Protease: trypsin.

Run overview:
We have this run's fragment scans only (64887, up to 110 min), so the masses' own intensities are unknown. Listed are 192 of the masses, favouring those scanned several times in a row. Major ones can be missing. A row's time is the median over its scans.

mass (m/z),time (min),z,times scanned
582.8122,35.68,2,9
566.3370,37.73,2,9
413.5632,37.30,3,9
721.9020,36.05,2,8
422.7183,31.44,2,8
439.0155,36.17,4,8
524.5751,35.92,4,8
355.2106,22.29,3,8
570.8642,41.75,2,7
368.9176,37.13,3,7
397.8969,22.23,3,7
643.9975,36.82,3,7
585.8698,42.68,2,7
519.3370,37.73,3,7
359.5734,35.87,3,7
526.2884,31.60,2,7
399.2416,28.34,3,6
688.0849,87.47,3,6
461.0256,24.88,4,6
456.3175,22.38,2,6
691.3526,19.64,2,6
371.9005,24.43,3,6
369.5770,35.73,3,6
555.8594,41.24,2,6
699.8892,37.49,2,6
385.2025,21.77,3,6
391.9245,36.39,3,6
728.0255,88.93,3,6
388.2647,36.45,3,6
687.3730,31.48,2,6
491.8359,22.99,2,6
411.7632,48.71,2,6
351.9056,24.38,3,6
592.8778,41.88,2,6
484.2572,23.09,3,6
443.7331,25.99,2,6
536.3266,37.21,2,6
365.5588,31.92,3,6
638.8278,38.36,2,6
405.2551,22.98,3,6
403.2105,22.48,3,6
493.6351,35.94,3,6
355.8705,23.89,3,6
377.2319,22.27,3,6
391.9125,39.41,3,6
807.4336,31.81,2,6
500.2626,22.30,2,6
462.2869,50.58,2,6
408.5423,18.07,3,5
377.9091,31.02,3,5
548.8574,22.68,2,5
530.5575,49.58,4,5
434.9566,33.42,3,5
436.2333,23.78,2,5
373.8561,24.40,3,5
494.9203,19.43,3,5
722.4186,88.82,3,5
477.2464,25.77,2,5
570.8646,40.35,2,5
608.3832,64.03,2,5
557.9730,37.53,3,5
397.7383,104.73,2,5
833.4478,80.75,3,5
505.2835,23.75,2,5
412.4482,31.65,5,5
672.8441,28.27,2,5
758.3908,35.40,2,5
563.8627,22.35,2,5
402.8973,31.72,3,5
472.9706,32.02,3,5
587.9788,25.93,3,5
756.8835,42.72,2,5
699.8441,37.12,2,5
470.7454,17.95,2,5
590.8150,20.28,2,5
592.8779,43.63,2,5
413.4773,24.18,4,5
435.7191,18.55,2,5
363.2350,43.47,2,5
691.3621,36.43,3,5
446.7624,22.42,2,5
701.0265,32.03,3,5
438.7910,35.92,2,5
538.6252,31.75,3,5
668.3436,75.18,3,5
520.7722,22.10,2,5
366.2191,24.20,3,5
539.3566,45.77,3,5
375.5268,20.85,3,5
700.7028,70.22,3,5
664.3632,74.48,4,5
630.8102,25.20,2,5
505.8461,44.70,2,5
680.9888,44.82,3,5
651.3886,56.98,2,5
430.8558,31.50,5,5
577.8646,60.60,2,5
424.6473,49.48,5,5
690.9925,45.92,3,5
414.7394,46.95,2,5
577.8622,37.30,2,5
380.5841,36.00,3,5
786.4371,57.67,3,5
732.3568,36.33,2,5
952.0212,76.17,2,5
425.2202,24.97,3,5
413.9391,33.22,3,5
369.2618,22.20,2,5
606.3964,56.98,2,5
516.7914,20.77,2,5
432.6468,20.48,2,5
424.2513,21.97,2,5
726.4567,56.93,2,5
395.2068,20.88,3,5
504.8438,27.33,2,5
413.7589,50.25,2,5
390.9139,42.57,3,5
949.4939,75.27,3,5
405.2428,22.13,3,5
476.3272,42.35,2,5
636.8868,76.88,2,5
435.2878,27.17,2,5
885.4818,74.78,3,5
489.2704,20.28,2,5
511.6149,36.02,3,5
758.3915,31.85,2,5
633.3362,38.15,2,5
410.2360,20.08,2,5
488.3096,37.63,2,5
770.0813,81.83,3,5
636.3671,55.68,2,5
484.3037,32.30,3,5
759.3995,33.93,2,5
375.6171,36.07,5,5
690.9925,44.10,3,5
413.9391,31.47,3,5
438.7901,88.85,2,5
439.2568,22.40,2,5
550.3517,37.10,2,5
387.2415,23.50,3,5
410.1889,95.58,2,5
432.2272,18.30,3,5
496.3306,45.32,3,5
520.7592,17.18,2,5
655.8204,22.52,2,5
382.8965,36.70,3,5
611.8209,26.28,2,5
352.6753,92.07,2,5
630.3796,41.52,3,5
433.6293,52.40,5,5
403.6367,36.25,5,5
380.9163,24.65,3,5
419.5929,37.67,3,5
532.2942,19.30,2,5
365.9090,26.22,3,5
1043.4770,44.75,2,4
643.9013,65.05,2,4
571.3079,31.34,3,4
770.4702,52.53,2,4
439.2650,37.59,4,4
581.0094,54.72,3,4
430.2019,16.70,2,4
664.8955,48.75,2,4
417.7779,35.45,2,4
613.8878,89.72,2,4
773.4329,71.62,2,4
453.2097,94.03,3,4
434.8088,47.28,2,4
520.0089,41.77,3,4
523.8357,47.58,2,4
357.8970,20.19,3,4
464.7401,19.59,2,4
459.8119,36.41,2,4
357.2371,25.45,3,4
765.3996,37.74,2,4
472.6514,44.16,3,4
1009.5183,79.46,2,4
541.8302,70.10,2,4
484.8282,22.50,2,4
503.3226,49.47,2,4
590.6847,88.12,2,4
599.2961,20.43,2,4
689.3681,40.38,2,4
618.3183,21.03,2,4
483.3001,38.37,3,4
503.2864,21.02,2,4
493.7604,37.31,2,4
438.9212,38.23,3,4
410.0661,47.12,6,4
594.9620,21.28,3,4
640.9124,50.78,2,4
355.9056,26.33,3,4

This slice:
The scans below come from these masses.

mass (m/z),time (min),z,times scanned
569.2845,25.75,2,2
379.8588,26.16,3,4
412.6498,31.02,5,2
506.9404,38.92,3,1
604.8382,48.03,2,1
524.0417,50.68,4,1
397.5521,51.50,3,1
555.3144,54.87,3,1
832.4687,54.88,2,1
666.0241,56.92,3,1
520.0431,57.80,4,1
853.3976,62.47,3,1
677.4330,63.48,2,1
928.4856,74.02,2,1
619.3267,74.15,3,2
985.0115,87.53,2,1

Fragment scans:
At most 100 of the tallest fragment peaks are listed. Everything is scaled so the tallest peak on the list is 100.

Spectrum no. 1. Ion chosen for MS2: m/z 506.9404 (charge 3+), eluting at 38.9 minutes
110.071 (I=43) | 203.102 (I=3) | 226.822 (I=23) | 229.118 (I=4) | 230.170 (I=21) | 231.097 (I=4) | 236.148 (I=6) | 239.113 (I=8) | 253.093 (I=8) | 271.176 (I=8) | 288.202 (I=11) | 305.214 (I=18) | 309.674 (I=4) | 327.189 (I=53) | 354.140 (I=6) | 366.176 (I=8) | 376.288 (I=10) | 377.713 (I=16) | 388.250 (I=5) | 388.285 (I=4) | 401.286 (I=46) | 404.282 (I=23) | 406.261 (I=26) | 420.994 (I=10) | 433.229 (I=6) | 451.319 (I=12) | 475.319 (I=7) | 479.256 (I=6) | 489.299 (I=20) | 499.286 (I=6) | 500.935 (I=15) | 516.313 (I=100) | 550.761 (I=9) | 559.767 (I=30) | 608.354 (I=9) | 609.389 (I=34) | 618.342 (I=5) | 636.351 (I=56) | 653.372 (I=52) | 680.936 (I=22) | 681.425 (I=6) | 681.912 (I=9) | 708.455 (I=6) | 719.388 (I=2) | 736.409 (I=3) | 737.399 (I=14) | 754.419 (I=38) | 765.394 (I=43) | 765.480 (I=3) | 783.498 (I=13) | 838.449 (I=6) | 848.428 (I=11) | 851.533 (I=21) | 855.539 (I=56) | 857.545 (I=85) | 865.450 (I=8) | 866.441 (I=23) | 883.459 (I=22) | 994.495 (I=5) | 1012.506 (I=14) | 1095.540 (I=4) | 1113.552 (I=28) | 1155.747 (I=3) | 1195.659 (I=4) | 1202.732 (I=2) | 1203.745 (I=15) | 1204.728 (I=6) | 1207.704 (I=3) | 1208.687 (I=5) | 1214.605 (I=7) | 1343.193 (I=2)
Match: (tmtpro)-TTEETHDIIR
Confidence in the match: 99%
Interpreted peaks: 516.313 = y4, 636.351 = b3, 327.189 = y5 2+, 653.372 = y5, 401.286 = y3, 765.394 = b4, 110.071 = imm H, 754.419 = y6, 559.767 = b7 2+, 1113.552 = y9, 406.261 = b1, 866.441 = b5, 883.459 = y7, 489.299 = b2-H2O, 305.214 = tag ion, 377.713 = y6 2+, 500.935 = parent-H2O 3+, 1012.506 = y8, 737.399 = y6-NH3, 848.428 = b5-H2O, 288.202 = y2, 550.761 = b7-H2O 2+, 608.354 = a3, 239.113 = int. TH, 253.093 = int. HD, 865.450 = y7-H2O, 271.176 = y2-NH3, 366.176 = int. HDI, 433.229 = y7-H2O 2+, 838.449 = a5, 499.286 = y4-NH3, 354.140 = int. THD, 994.495 = y8-H2O, 618.342 = b3-H2O, 1095.540 = y9-H2O, 231.097 = int. TE, 229.118 = int. DI, 203.102 = int. TE-CO, 736.409 = y6-H2O

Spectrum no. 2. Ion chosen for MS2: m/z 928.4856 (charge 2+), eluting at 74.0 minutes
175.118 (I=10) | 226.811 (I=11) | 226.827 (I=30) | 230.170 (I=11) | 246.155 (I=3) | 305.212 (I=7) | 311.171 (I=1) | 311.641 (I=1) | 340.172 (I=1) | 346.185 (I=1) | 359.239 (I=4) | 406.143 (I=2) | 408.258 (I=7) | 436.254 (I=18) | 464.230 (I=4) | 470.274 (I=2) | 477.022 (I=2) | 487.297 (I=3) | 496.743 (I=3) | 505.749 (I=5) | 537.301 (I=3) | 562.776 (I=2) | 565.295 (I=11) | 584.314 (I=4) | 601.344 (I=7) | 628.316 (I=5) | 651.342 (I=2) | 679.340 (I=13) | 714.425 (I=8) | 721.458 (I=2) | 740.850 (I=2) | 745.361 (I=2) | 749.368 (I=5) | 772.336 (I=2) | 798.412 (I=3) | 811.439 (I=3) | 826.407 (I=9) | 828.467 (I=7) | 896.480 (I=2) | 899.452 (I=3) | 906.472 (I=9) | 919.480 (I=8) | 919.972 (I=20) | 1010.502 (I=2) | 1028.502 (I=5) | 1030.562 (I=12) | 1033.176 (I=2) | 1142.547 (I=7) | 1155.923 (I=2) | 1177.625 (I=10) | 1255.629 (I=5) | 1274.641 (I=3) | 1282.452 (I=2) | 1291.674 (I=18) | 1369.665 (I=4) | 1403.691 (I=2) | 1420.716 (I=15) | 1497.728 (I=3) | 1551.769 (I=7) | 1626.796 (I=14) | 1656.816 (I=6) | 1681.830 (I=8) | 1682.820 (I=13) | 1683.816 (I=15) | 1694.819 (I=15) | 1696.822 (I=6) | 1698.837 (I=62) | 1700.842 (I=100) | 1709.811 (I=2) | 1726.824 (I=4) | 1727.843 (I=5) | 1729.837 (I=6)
Match: (tmtpro)-MENFTTNLNQLAR
Confidence in the match: 99%
Interpreted peaks: 919.972 = parent-NH3 2+, 436.254 = b1, 1291.674 = y11, 1420.716 = y12, 679.340 = b3, 1030.562 = y9, 565.295 = b2, 175.118 = y1, 1177.625 = y10, 826.407 = b4, 714.425 = y6, 919.480 = parent-H2O 2+, 408.258 = a1, 305.212 = tag ion, 828.467 = y7, 1142.547 = b7, 601.344 = y5, 1028.502 = b6, 1255.629 = b8, 1369.665 = b9, 584.314 = y5-NH3, 359.239 = y3, 798.412 = a4, 487.297 = y4, 537.301 = a2, 1274.641 = y11-NH3, 811.439 = y7-NH3, 1497.728 = b10, 246.155 = y2, 1403.691 = y12-NH3, 651.342 = a3, 470.274 = y4-NH3

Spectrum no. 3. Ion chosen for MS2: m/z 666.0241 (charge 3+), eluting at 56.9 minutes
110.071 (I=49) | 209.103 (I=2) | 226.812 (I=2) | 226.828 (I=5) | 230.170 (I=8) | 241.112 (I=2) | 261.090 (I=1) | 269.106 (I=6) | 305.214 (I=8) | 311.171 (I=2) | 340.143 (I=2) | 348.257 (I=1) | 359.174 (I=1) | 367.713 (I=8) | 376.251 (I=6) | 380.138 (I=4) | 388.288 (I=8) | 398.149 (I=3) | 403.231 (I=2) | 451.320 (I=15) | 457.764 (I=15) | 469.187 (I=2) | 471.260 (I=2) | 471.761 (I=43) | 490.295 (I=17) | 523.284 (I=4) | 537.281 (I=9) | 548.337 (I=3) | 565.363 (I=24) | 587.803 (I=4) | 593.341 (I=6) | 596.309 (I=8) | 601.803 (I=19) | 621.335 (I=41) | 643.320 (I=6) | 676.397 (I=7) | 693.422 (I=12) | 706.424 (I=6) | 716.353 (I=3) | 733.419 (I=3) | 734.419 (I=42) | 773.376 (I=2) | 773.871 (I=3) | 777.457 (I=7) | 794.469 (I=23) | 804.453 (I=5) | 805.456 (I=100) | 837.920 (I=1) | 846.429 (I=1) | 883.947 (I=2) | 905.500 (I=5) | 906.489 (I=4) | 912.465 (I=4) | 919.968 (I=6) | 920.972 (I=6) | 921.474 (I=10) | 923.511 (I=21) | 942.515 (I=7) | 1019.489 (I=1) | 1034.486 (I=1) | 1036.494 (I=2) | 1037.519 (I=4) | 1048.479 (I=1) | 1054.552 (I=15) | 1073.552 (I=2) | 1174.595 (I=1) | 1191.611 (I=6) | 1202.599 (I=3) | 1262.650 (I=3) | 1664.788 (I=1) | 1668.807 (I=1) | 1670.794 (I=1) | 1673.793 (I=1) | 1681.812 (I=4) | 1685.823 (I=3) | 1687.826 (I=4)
Match: (tmtpro)-ANMLAHMETQNK(tmtpro)
Confidence in the match: 99%
Interpreted peaks: 805.456 = b5, 110.071 = imm H, 471.761 = b6 2+, 734.419 = b4, 621.335 = b3, 565.363 = y2, 794.469 = y4, 923.511 = y5, 601.803 = b8 2+, 490.295 = b2, 451.320 = y1, 1054.552 = y6, 693.422 = y3, 537.281 = b7 2+, 596.309 = y7 2+, 305.214 = tag ion, 942.515 = b6, 777.457 = a5, 676.397 = y3-NH3, 593.341 = a3, 269.106 = int. HM, 706.424 = a4, 643.320 = b9-H2O 2+, 376.251 = b1, 1191.611 = y7, 905.500 = y5-H2O, 380.138 = int. HME-H2O, 1037.519 = y6-NH3, 906.489 = y5-NH3, 773.871 = b11 2+ isotope, 1262.650 = y8, 548.337 = y2-NH3, 398.149 = int. HME, 1202.599 = b8, 716.353 = b10 2+, 209.103 = int. AH, 773.376 = b11 2+, 340.143 = int. AHM, 241.112 = int. HM-CO, 1073.552 = b7, 469.187 = int. AHME, 348.257 = a1, 261.090 = int. ME, 359.174 = int. NML, 1174.595 = y7-NH3

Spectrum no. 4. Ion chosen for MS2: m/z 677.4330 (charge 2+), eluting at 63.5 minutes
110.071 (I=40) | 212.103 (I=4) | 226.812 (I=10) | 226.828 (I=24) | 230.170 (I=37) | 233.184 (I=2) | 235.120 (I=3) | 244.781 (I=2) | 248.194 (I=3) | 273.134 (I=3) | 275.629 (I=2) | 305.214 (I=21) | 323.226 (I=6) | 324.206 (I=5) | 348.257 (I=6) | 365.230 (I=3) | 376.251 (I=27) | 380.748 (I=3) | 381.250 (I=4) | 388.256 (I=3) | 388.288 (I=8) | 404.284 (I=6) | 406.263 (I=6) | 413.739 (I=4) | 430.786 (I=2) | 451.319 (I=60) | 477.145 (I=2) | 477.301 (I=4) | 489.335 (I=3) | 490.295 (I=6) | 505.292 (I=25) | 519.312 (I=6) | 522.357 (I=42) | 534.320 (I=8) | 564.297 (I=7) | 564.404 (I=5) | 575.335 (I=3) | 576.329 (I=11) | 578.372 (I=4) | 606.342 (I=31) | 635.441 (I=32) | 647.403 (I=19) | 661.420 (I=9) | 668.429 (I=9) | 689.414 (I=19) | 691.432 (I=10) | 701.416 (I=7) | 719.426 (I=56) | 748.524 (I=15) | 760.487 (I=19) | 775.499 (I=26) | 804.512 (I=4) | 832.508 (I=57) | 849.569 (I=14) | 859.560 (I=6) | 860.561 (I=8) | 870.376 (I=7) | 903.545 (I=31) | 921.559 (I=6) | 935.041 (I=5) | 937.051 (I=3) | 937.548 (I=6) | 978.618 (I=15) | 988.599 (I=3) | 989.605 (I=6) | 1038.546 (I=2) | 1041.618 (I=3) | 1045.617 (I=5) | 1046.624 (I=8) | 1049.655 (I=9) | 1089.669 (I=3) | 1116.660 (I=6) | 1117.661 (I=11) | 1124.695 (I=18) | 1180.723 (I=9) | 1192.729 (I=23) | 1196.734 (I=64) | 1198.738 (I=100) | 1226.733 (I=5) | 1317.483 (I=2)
Match: (tmtpro)-AETLLAK(tmtpro)
Confidence in the match: 99%
Interpreted peaks: 451.319 = y1, 832.508 = b5, 719.426 = b4, 522.357 = y2, 635.441 = y3, 606.342 = b3, 903.545 = b6, 376.251 = b1, 505.292 = b2, 305.214 = tag ion, 978.618 = y6, 748.524 = y4, 849.569 = y5, 691.432 = a4, 668.429 = parent-H2O 2+, 701.416 = b4-H2O, 348.257 = a1, 477.301 = a2, 804.512 = a5
Probable co-eluting peptide: (tmtpro)-TQLLVEGAHPNLK(tmtpro) (3+), giving 534.320 = b2, 564.404 = y2, 647.403 = b3, 760.487 = b4, 775.499 = y4, 859.560 = b5, 988.599 = b6, 1045.617 = b7, 1116.660 = b8

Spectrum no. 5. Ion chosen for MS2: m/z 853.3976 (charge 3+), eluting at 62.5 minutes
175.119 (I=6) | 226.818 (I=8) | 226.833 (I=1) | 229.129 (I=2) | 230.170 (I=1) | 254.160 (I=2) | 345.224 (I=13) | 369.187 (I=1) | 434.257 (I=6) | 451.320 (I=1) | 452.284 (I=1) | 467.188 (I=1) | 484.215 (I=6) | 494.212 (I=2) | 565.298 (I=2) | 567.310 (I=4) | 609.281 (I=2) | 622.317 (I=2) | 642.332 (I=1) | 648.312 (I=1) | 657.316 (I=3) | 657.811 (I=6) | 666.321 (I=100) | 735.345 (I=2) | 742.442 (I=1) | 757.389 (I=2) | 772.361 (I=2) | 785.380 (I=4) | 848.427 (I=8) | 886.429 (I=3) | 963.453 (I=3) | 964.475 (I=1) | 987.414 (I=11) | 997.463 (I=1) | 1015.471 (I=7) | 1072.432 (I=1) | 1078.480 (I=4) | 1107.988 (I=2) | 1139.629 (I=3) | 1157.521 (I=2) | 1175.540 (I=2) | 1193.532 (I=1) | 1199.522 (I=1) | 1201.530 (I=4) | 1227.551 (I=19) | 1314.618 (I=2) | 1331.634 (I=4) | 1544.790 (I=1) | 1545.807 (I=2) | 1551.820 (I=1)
Match: (tmtpro)-EMGYTEPDPRDDLSGMDVAR
Confidence in the match: 99%
Interpreted peaks: 666.321 = y12 2+, 1227.551 = b8, 345.224 = y3, 848.427 = y8, 1015.471 = b6, 657.811 = y12-NH3 2+, 434.257 = b1, 484.215 = int. DPRD, 175.119 = y1, 785.380 = b4, 1078.480 = y10, 1331.634 = y12, 886.429 = b5, 657.316 = y12-H2O 2+, 963.453 = y9, 565.298 = b2, 622.317 = b3, 254.160 = int. PR, 757.389 = a4, 735.345 = y7, 229.129 = y2-NH3, 1314.618 = y12-NH3, 772.361 = y14 2+, 609.281 = y11-NH3 2+, 648.312 = y6, 369.187 = int. DPR

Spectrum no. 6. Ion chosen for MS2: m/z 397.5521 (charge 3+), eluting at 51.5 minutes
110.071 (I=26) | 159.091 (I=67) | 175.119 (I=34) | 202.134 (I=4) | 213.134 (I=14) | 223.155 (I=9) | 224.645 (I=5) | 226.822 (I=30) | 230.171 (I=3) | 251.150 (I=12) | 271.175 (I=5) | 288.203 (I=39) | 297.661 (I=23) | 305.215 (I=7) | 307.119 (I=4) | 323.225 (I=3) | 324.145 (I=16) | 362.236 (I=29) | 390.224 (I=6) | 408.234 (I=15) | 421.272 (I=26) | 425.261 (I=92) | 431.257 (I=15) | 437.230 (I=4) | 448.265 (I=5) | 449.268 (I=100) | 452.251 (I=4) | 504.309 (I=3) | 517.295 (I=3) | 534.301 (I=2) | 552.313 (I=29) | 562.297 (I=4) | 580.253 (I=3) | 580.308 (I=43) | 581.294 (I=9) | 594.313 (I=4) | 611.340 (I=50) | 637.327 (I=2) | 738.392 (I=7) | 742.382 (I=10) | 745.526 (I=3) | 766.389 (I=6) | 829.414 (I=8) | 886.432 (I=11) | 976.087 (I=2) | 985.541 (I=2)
Match: (tmtpro)-GSMWHIR
Confidence in the match: 99%
Interpreted peaks: 449.268 = b2, 425.261 = y3, 159.091 = imm W, 611.340 = y4, 580.308 = b3, 288.203 = y2, 175.119 = y1, 552.313 = a3, 362.236 = b1, 110.071 = imm H, 421.272 = a2, 297.661 = y4-NH3 2+, 324.145 = int. WH, 408.234 = y3-NH3, 431.257 = b2-H2O, 213.134 = y3 2+, 251.150 = int. HI, 742.382 = y5, 223.155 = int. HI-CO, 829.414 = y6, 738.392 = a4, 305.215 = tag ion, 766.389 = b4, 271.175 = y2-NH3, 562.297 = b3-H2O, 437.230 = int. WHI, 594.313 = y4-NH3

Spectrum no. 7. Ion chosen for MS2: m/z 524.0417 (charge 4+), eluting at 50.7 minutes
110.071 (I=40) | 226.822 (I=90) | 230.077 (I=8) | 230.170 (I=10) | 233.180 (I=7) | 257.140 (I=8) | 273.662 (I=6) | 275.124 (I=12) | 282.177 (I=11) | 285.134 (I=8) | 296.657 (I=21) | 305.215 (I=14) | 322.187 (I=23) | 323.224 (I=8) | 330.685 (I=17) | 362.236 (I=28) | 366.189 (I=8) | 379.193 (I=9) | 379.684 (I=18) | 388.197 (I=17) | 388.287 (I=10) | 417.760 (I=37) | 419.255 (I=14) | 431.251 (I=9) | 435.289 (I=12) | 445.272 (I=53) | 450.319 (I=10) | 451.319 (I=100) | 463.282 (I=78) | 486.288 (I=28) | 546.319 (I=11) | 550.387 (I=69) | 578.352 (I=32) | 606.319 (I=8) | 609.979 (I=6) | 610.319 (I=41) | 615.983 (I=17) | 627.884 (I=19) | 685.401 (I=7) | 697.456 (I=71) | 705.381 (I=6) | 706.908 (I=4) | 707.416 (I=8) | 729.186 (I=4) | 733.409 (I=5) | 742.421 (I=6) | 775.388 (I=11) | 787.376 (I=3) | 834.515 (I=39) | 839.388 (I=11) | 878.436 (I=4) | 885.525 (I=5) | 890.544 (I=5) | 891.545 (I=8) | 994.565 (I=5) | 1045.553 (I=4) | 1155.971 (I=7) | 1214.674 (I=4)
Match: (tmtpro)-GTM(ox)NDVALHHFVK(tmtpro)
Confidence in the match: 99%
Interpreted peaks: 451.319 = y1, 463.282 = b2, 697.456 = y3, 550.387 = y2, 445.272 = b2-H2O, 610.319 = b3, 110.071 = imm H, 834.515 = y4, 417.760 = y4 2+, 578.352 = y7 2+, 362.236 = b1, 486.288 = y5 2+, 322.187 = int. ALH, 627.884 = y8 2+, 305.215 = tag ion, 275.124 = int. HH, 435.289 = a2, 546.319 = b3-CH4SO, 775.388 = b5-CH4SO, 839.388 = b5, 230.077 = int. ND, 257.140 = int. HF-CO, 285.134 = int. HF, 685.401 = y9 2+, 742.421 = y10 2+, 733.409 = y10-H2O 2+

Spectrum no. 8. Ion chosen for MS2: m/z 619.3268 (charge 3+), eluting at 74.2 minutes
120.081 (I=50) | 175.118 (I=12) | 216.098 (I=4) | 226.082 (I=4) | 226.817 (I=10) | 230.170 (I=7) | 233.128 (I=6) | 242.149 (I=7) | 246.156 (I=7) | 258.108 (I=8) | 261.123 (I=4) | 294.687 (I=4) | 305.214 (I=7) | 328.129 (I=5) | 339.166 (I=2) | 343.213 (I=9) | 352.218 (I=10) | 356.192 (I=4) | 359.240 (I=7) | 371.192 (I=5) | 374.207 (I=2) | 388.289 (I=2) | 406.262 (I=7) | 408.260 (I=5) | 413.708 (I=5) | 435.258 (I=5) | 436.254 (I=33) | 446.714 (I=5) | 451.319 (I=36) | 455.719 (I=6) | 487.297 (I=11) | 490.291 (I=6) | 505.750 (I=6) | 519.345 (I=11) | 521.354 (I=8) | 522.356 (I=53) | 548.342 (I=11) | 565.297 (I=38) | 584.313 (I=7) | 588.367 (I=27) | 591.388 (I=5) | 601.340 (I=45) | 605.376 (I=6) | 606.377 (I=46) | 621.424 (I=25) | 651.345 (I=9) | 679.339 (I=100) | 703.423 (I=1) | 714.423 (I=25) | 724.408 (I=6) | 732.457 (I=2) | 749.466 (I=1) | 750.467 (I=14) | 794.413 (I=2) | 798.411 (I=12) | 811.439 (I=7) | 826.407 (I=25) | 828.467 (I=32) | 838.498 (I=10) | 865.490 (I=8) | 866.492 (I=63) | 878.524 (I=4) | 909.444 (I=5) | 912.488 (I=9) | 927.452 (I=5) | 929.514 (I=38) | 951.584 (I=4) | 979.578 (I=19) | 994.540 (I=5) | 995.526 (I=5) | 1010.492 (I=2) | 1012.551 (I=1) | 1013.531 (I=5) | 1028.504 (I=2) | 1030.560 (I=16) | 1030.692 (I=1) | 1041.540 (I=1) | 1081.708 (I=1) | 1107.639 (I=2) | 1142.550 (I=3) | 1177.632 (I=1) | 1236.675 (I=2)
Same neutral mass as scan 2, in a different charge state and at about the same time. The peaks in common include scan 2's y2, y3, y4, y5, y6, y7, y9 and y10.
Match: (tmtpro)-MENFTTNLNQLAR
Confidence in the match: 99%
Interpreted peaks: 679.339 = b3, 120.081 = imm F, 601.340 = y5, 929.514 = y8, 565.297 = b2, 436.254 = b1, 828.467 = y7, 714.423 = y6, 826.407 = b4, 1030.560 = y9, 175.118 = y1, 798.411 = a4, 487.297 = y4, 912.488 = y8-NH3, 651.345 = a3, 242.149 = int. QL, 305.214 = tag ion, 584.313 = y5-NH3, 359.240 = y3, 246.156 = y2, 811.439 = y7-NH3, 909.444 = b5-H2O, 927.452 = b5, 1013.531 = y9-NH3, 408.260 = a1, 356.192 = int. LNQ, 216.098 = int. TN, 1142.550 = b7, 1010.492 = b6-H2O, 1028.504 = b6, 1012.551 = y9-H2O, 1177.632 = y10
Probable co-eluting peptide: (tmtpro)-TLSPYLQEVAK(tmtpro) (3+), giving 451.319 = y1, 519.345 = b2, 522.356 = y2, 606.377 = b3, 621.424 = y3, 750.467 = y4, 866.492 = b5, 878.524 = y5, 979.578 = b6, 1107.639 = b7, 1236.675 = b8

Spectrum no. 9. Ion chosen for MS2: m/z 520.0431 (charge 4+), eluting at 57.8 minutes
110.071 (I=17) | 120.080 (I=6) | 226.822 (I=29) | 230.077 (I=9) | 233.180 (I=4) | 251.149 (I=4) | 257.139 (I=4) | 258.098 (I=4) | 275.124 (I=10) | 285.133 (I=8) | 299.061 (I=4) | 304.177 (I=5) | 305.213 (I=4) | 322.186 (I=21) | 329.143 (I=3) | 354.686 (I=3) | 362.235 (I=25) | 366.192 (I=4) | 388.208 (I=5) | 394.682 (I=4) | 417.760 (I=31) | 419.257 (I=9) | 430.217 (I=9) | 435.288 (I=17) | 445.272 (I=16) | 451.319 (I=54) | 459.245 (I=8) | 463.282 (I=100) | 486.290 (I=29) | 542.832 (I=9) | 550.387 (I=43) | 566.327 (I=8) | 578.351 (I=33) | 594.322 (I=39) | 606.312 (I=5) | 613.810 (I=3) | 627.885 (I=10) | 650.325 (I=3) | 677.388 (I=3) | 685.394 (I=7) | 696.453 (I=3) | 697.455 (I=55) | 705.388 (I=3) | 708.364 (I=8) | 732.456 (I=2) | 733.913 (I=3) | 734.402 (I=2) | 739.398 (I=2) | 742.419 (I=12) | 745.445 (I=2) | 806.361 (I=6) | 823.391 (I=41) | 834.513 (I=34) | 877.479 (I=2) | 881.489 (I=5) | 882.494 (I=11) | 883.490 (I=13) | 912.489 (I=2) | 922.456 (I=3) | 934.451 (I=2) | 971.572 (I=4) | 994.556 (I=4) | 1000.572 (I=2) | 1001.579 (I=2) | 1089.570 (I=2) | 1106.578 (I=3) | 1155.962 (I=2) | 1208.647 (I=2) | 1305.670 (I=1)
Relative to scan 7, the neutral mass is about 15.99 Da lighter. The peaks in common include that scan's y3, y4, y4 2+, y5 2+, y7 2+, y8 2+, y9 2+ and y10 2+. Shifted by that mass: scan 7's b3 to 594.322, b5 to 823.391.
Match: (tmtpro)-GTMNDVALHHFVK(tmtpro)
Confidence in the match: 99%
Interpreted peaks: 463.282 = b2, 697.455 = y3, 451.319 = y1, 550.387 = y2, 823.391 = b5, 594.322 = b3, 834.513 = y4, 578.351 = y7 2+, 417.760 = y4 2+, 486.290 = y5 2+, 362.235 = b1, 322.186 = int. ALH, 435.288 = a2, 110.071 = imm H, 445.272 = b2-H2O, 742.419 = y10 2+, 275.124 = int. HH, 627.885 = y8 2+, 230.077 = int. ND, 542.832 = y6 2+, 459.245 = int. ALHH, 708.364 = b4, 566.327 = a3, 285.133 = int. HF, 685.394 = y9 2+, 120.080 = imm F, 806.361 = b5-NH3, 388.208 = int. LHH, 251.149 = int. LH, 305.213 = tag ion, 257.139 = int. HF-CO, 971.572 = y5, 1106.578 = b8, 733.913 = y10-NH3 2+, 922.456 = b6, 329.143 = int. NDV, 613.810 = b9-NH3 2+

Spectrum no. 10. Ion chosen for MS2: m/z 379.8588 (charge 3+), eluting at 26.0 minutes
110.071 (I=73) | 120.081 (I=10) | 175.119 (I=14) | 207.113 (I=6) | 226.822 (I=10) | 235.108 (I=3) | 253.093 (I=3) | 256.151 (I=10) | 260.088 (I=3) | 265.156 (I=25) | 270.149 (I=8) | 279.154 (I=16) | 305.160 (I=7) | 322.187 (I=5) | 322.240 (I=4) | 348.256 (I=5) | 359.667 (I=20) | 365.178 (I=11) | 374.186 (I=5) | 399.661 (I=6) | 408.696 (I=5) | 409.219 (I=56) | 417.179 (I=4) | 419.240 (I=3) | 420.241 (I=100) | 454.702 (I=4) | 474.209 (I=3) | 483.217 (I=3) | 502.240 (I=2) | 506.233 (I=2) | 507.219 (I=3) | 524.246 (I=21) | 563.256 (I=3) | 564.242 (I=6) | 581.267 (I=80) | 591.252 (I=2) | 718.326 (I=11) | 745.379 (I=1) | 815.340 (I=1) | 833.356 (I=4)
Match: (tmtpro)-DHGDSFR
Confidence in the match: 99%
Interpreted peaks: 420.241 = b1, 581.267 = y5, 110.071 = imm H, 409.219 = y3, 524.246 = y4, 359.667 = y6 2+, 279.154 = b2 2+, 175.119 = y1, 718.326 = y6, 365.178 = b4 2+, 120.081 = imm F, 270.149 = b2-H2O 2+, 305.160 = y2-NH3, 207.113 = int. SF-CO, 564.242 = y5-NH3, 408.696 = b5 2+, 374.186 = parent-NH3 3+, 322.187 = y2, 235.108 = int. SF, 507.219 = y4-NH3, 563.256 = y5-H2O, 260.088 = int. GDS, 506.233 = y4-H2O

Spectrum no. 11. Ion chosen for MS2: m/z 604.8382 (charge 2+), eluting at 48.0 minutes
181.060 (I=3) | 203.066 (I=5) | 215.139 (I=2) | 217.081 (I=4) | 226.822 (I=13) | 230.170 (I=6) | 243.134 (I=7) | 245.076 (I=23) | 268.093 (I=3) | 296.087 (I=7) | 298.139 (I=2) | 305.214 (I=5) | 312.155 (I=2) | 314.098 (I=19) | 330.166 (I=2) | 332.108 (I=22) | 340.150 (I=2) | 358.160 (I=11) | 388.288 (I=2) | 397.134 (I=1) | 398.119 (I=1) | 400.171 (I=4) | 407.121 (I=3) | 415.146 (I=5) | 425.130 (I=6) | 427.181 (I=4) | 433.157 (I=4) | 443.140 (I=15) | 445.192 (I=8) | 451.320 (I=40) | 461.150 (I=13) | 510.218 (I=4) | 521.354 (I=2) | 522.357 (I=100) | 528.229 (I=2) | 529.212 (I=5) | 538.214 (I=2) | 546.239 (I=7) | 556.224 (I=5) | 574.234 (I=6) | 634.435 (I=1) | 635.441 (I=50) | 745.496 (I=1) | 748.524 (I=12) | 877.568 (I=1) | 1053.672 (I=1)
Match: ESDELIAK(tmtpro)
Confidence in the match: 99%
Interpreted peaks: 522.357 = y2, 635.441 = y3, 451.320 = y1, 245.076 = int. DE, 332.108 = b3, 314.098 = b3-H2O, 443.140 = b4-H2O, 461.150 = b4, 748.524 = y4, 358.160 = int. DEL, 445.192 = int. SDEL, 243.134 = int. EL, 546.239 = a5, 574.234 = b5, 305.214 = tag ion, 556.224 = b5-H2O, 203.066 = int. SD, 433.157 = a4, 217.081 = b2, 215.139 = int. EL-CO, 340.150 = int. DEL-H2O, 877.568 = y5

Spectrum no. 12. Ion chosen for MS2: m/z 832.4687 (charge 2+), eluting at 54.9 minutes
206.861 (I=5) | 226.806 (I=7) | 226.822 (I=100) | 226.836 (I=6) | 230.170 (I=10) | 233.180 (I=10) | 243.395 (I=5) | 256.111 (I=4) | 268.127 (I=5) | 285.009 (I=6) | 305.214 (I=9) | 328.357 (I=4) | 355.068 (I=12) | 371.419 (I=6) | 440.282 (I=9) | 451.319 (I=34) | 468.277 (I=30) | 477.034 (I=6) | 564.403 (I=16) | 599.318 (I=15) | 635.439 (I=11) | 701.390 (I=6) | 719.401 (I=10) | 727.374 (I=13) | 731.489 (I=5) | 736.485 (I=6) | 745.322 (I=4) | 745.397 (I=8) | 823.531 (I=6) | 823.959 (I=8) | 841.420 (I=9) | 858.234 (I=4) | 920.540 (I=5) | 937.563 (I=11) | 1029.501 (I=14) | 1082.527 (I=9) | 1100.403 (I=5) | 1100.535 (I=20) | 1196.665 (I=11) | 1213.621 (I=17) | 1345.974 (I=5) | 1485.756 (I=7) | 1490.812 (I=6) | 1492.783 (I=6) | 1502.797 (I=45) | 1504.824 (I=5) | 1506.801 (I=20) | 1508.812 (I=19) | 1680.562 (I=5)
Match: (tmtpro)-YMQNSTALK(tmtpro)
Confidence in the match: 99%
Interpreted peaks: 451.319 = y1, 468.277 = b1, 1100.535 = b7, 1213.621 = b8, 564.403 = y2, 599.318 = b2, 1029.501 = b6, 727.374 = b3, 1196.665 = y8, 937.563 = y6, 635.439 = y3, 440.282 = a1, 305.214 = tag ion, 841.420 = b4, 1082.527 = b7-H2O, 823.959 = parent-NH3 2+, 736.485 = y4, 920.540 = y6-NH3

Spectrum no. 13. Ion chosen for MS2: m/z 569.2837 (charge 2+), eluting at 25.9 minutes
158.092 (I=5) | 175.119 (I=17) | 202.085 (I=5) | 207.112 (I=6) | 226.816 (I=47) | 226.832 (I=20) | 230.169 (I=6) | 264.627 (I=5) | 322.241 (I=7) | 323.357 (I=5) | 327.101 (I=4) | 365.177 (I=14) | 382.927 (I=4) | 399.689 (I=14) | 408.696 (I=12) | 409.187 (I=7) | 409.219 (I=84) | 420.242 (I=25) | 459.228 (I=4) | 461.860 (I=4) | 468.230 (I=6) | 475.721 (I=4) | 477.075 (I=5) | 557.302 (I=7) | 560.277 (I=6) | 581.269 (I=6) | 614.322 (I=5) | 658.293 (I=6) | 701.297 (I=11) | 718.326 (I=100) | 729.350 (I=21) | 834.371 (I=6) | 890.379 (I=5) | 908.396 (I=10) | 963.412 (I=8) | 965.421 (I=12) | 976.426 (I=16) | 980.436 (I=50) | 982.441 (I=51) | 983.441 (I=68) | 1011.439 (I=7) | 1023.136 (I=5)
Same neutral mass as scan 10, at another charge and at about the same time. Recurring here: scan 10's b1, b4 2+, b5 2+, y1, y3, y5 and y6.
Match: (tmtpro)-DHGDSFR
Confidence in the match: 99%
Interpreted peaks: 718.326 = y6, 409.219 = y3, 420.242 = b1, 729.350 = b4, 175.119 = y1, 399.689 = b5-H2O 2+, 365.177 = b4 2+, 408.696 = b5 2+, 701.297 = y6-NH3, 557.302 = b2, 581.269 = y5, 560.277 = parent-H2O 2+, 614.322 = b3, 158.092 = y1-NH3

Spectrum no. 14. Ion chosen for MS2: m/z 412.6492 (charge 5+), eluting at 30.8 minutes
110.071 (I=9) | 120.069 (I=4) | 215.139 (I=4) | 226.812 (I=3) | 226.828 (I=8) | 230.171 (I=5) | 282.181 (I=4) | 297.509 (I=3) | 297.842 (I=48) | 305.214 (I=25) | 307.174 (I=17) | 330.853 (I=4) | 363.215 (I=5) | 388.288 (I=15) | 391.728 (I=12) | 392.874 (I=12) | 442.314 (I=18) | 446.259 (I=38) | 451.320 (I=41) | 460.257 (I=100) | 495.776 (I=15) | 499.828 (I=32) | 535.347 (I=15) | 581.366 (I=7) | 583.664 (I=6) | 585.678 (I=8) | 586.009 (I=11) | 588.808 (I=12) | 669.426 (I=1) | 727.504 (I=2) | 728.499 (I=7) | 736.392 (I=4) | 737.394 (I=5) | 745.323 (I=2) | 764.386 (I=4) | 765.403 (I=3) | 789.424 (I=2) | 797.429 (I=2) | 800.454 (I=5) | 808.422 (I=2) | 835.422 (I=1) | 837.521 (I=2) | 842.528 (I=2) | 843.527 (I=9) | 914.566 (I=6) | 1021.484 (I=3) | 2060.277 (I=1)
Match: (tmtpro)-TYRGHAADK(tmtpro)K(tmtpro)
Confidence in the match: 99%
Interpreted peaks: 460.257 = b5 2+, 451.320 = y1, 499.828 = y3 2+, 305.214 = tag ion, 442.314 = y2 2+, 307.174 = b5 3+, 495.776 = b6 2+, 535.347 = y4 2+, 392.874 = b8 3+, 588.808 = b8 2+, 391.728 = b4 2+, 110.071 = imm H, 363.215 = b3 2+, 330.853 = b6 3+

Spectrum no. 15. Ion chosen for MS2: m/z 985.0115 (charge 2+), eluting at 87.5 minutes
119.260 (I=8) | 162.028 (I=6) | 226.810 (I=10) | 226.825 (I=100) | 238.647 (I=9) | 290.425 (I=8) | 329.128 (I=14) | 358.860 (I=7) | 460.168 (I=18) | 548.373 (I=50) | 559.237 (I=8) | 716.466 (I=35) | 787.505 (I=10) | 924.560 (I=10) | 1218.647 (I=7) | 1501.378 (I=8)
Match: none found

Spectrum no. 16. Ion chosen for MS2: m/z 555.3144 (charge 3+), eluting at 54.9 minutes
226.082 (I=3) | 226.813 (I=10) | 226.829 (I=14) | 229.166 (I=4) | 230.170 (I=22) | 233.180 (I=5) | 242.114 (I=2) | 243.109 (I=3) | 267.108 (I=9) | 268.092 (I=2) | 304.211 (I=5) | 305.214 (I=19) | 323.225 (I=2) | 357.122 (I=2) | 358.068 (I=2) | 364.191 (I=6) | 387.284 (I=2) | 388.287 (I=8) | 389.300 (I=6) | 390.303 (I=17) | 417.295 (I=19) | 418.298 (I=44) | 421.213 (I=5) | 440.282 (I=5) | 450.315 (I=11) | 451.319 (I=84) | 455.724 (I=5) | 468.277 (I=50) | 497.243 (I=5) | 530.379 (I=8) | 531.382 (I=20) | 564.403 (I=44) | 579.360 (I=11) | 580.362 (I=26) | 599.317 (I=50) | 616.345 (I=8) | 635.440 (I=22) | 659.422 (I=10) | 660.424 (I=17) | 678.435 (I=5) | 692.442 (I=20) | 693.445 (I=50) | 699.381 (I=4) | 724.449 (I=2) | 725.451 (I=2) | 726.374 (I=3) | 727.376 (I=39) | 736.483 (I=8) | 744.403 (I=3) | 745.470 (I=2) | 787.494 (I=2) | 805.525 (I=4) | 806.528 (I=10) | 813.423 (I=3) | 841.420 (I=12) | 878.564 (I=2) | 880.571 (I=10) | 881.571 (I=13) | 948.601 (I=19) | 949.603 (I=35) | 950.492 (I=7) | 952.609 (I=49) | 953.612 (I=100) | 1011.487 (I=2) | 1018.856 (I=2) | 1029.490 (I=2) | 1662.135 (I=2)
The same neutral mass as scan 12, at another charge and at about the same time. The peaks in common include scan 12's b2, b3, b4, b6, y1, y2, y3 and y4.
Match: (tmtpro)-YMQNSTALK(tmtpro)
Confidence in the match: 99%
Interpreted peaks: 451.319 = y1, 468.277 = b1, 599.317 = b2, 564.403 = y2, 727.376 = b3, 635.440 = y3, 305.214 = tag ion, 841.420 = b4, 736.483 = y4, 440.282 = a1, 699.381 = a3, 813.423 = a4, 1029.490 = b6, 1011.487 = b6-H2O

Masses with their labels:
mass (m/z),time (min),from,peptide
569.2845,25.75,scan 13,(tmtpro)-DHGDSFR
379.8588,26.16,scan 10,(tmtpro)-DHGDSFR
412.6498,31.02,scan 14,(tmtpro)-TYRGHAADK(tmtpro)K(tmtpro)
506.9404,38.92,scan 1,(tmtpro)-TTEETHDIIR
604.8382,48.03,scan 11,ESDELIAK(tmtpro)
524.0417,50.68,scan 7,(tmtpro)-GTM(ox)NDVALHHFVK(tmtpro)
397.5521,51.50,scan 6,(tmtpro)-GSMWHIR
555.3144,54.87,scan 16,(tmtpro)-YMQNSTALK(tmtpro)
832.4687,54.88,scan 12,(tmtpro)-YMQNSTALK(tmtpro)
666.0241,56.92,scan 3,(tmtpro)-ANMLAHMETQNK(tmtpro)
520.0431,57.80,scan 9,(tmtpro)-GTMNDVALHHFVK(tmtpro)
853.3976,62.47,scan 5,(tmtpro)-EMGYTEPDPRDDLSGMDVAR
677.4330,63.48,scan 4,(tmtpro)-AETLLAK(tmtpro)
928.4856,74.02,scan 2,(tmtpro)-MENFTTNLNQLAR
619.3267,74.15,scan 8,(tmtpro)-MENFTTNLNQLAR
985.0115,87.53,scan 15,unknown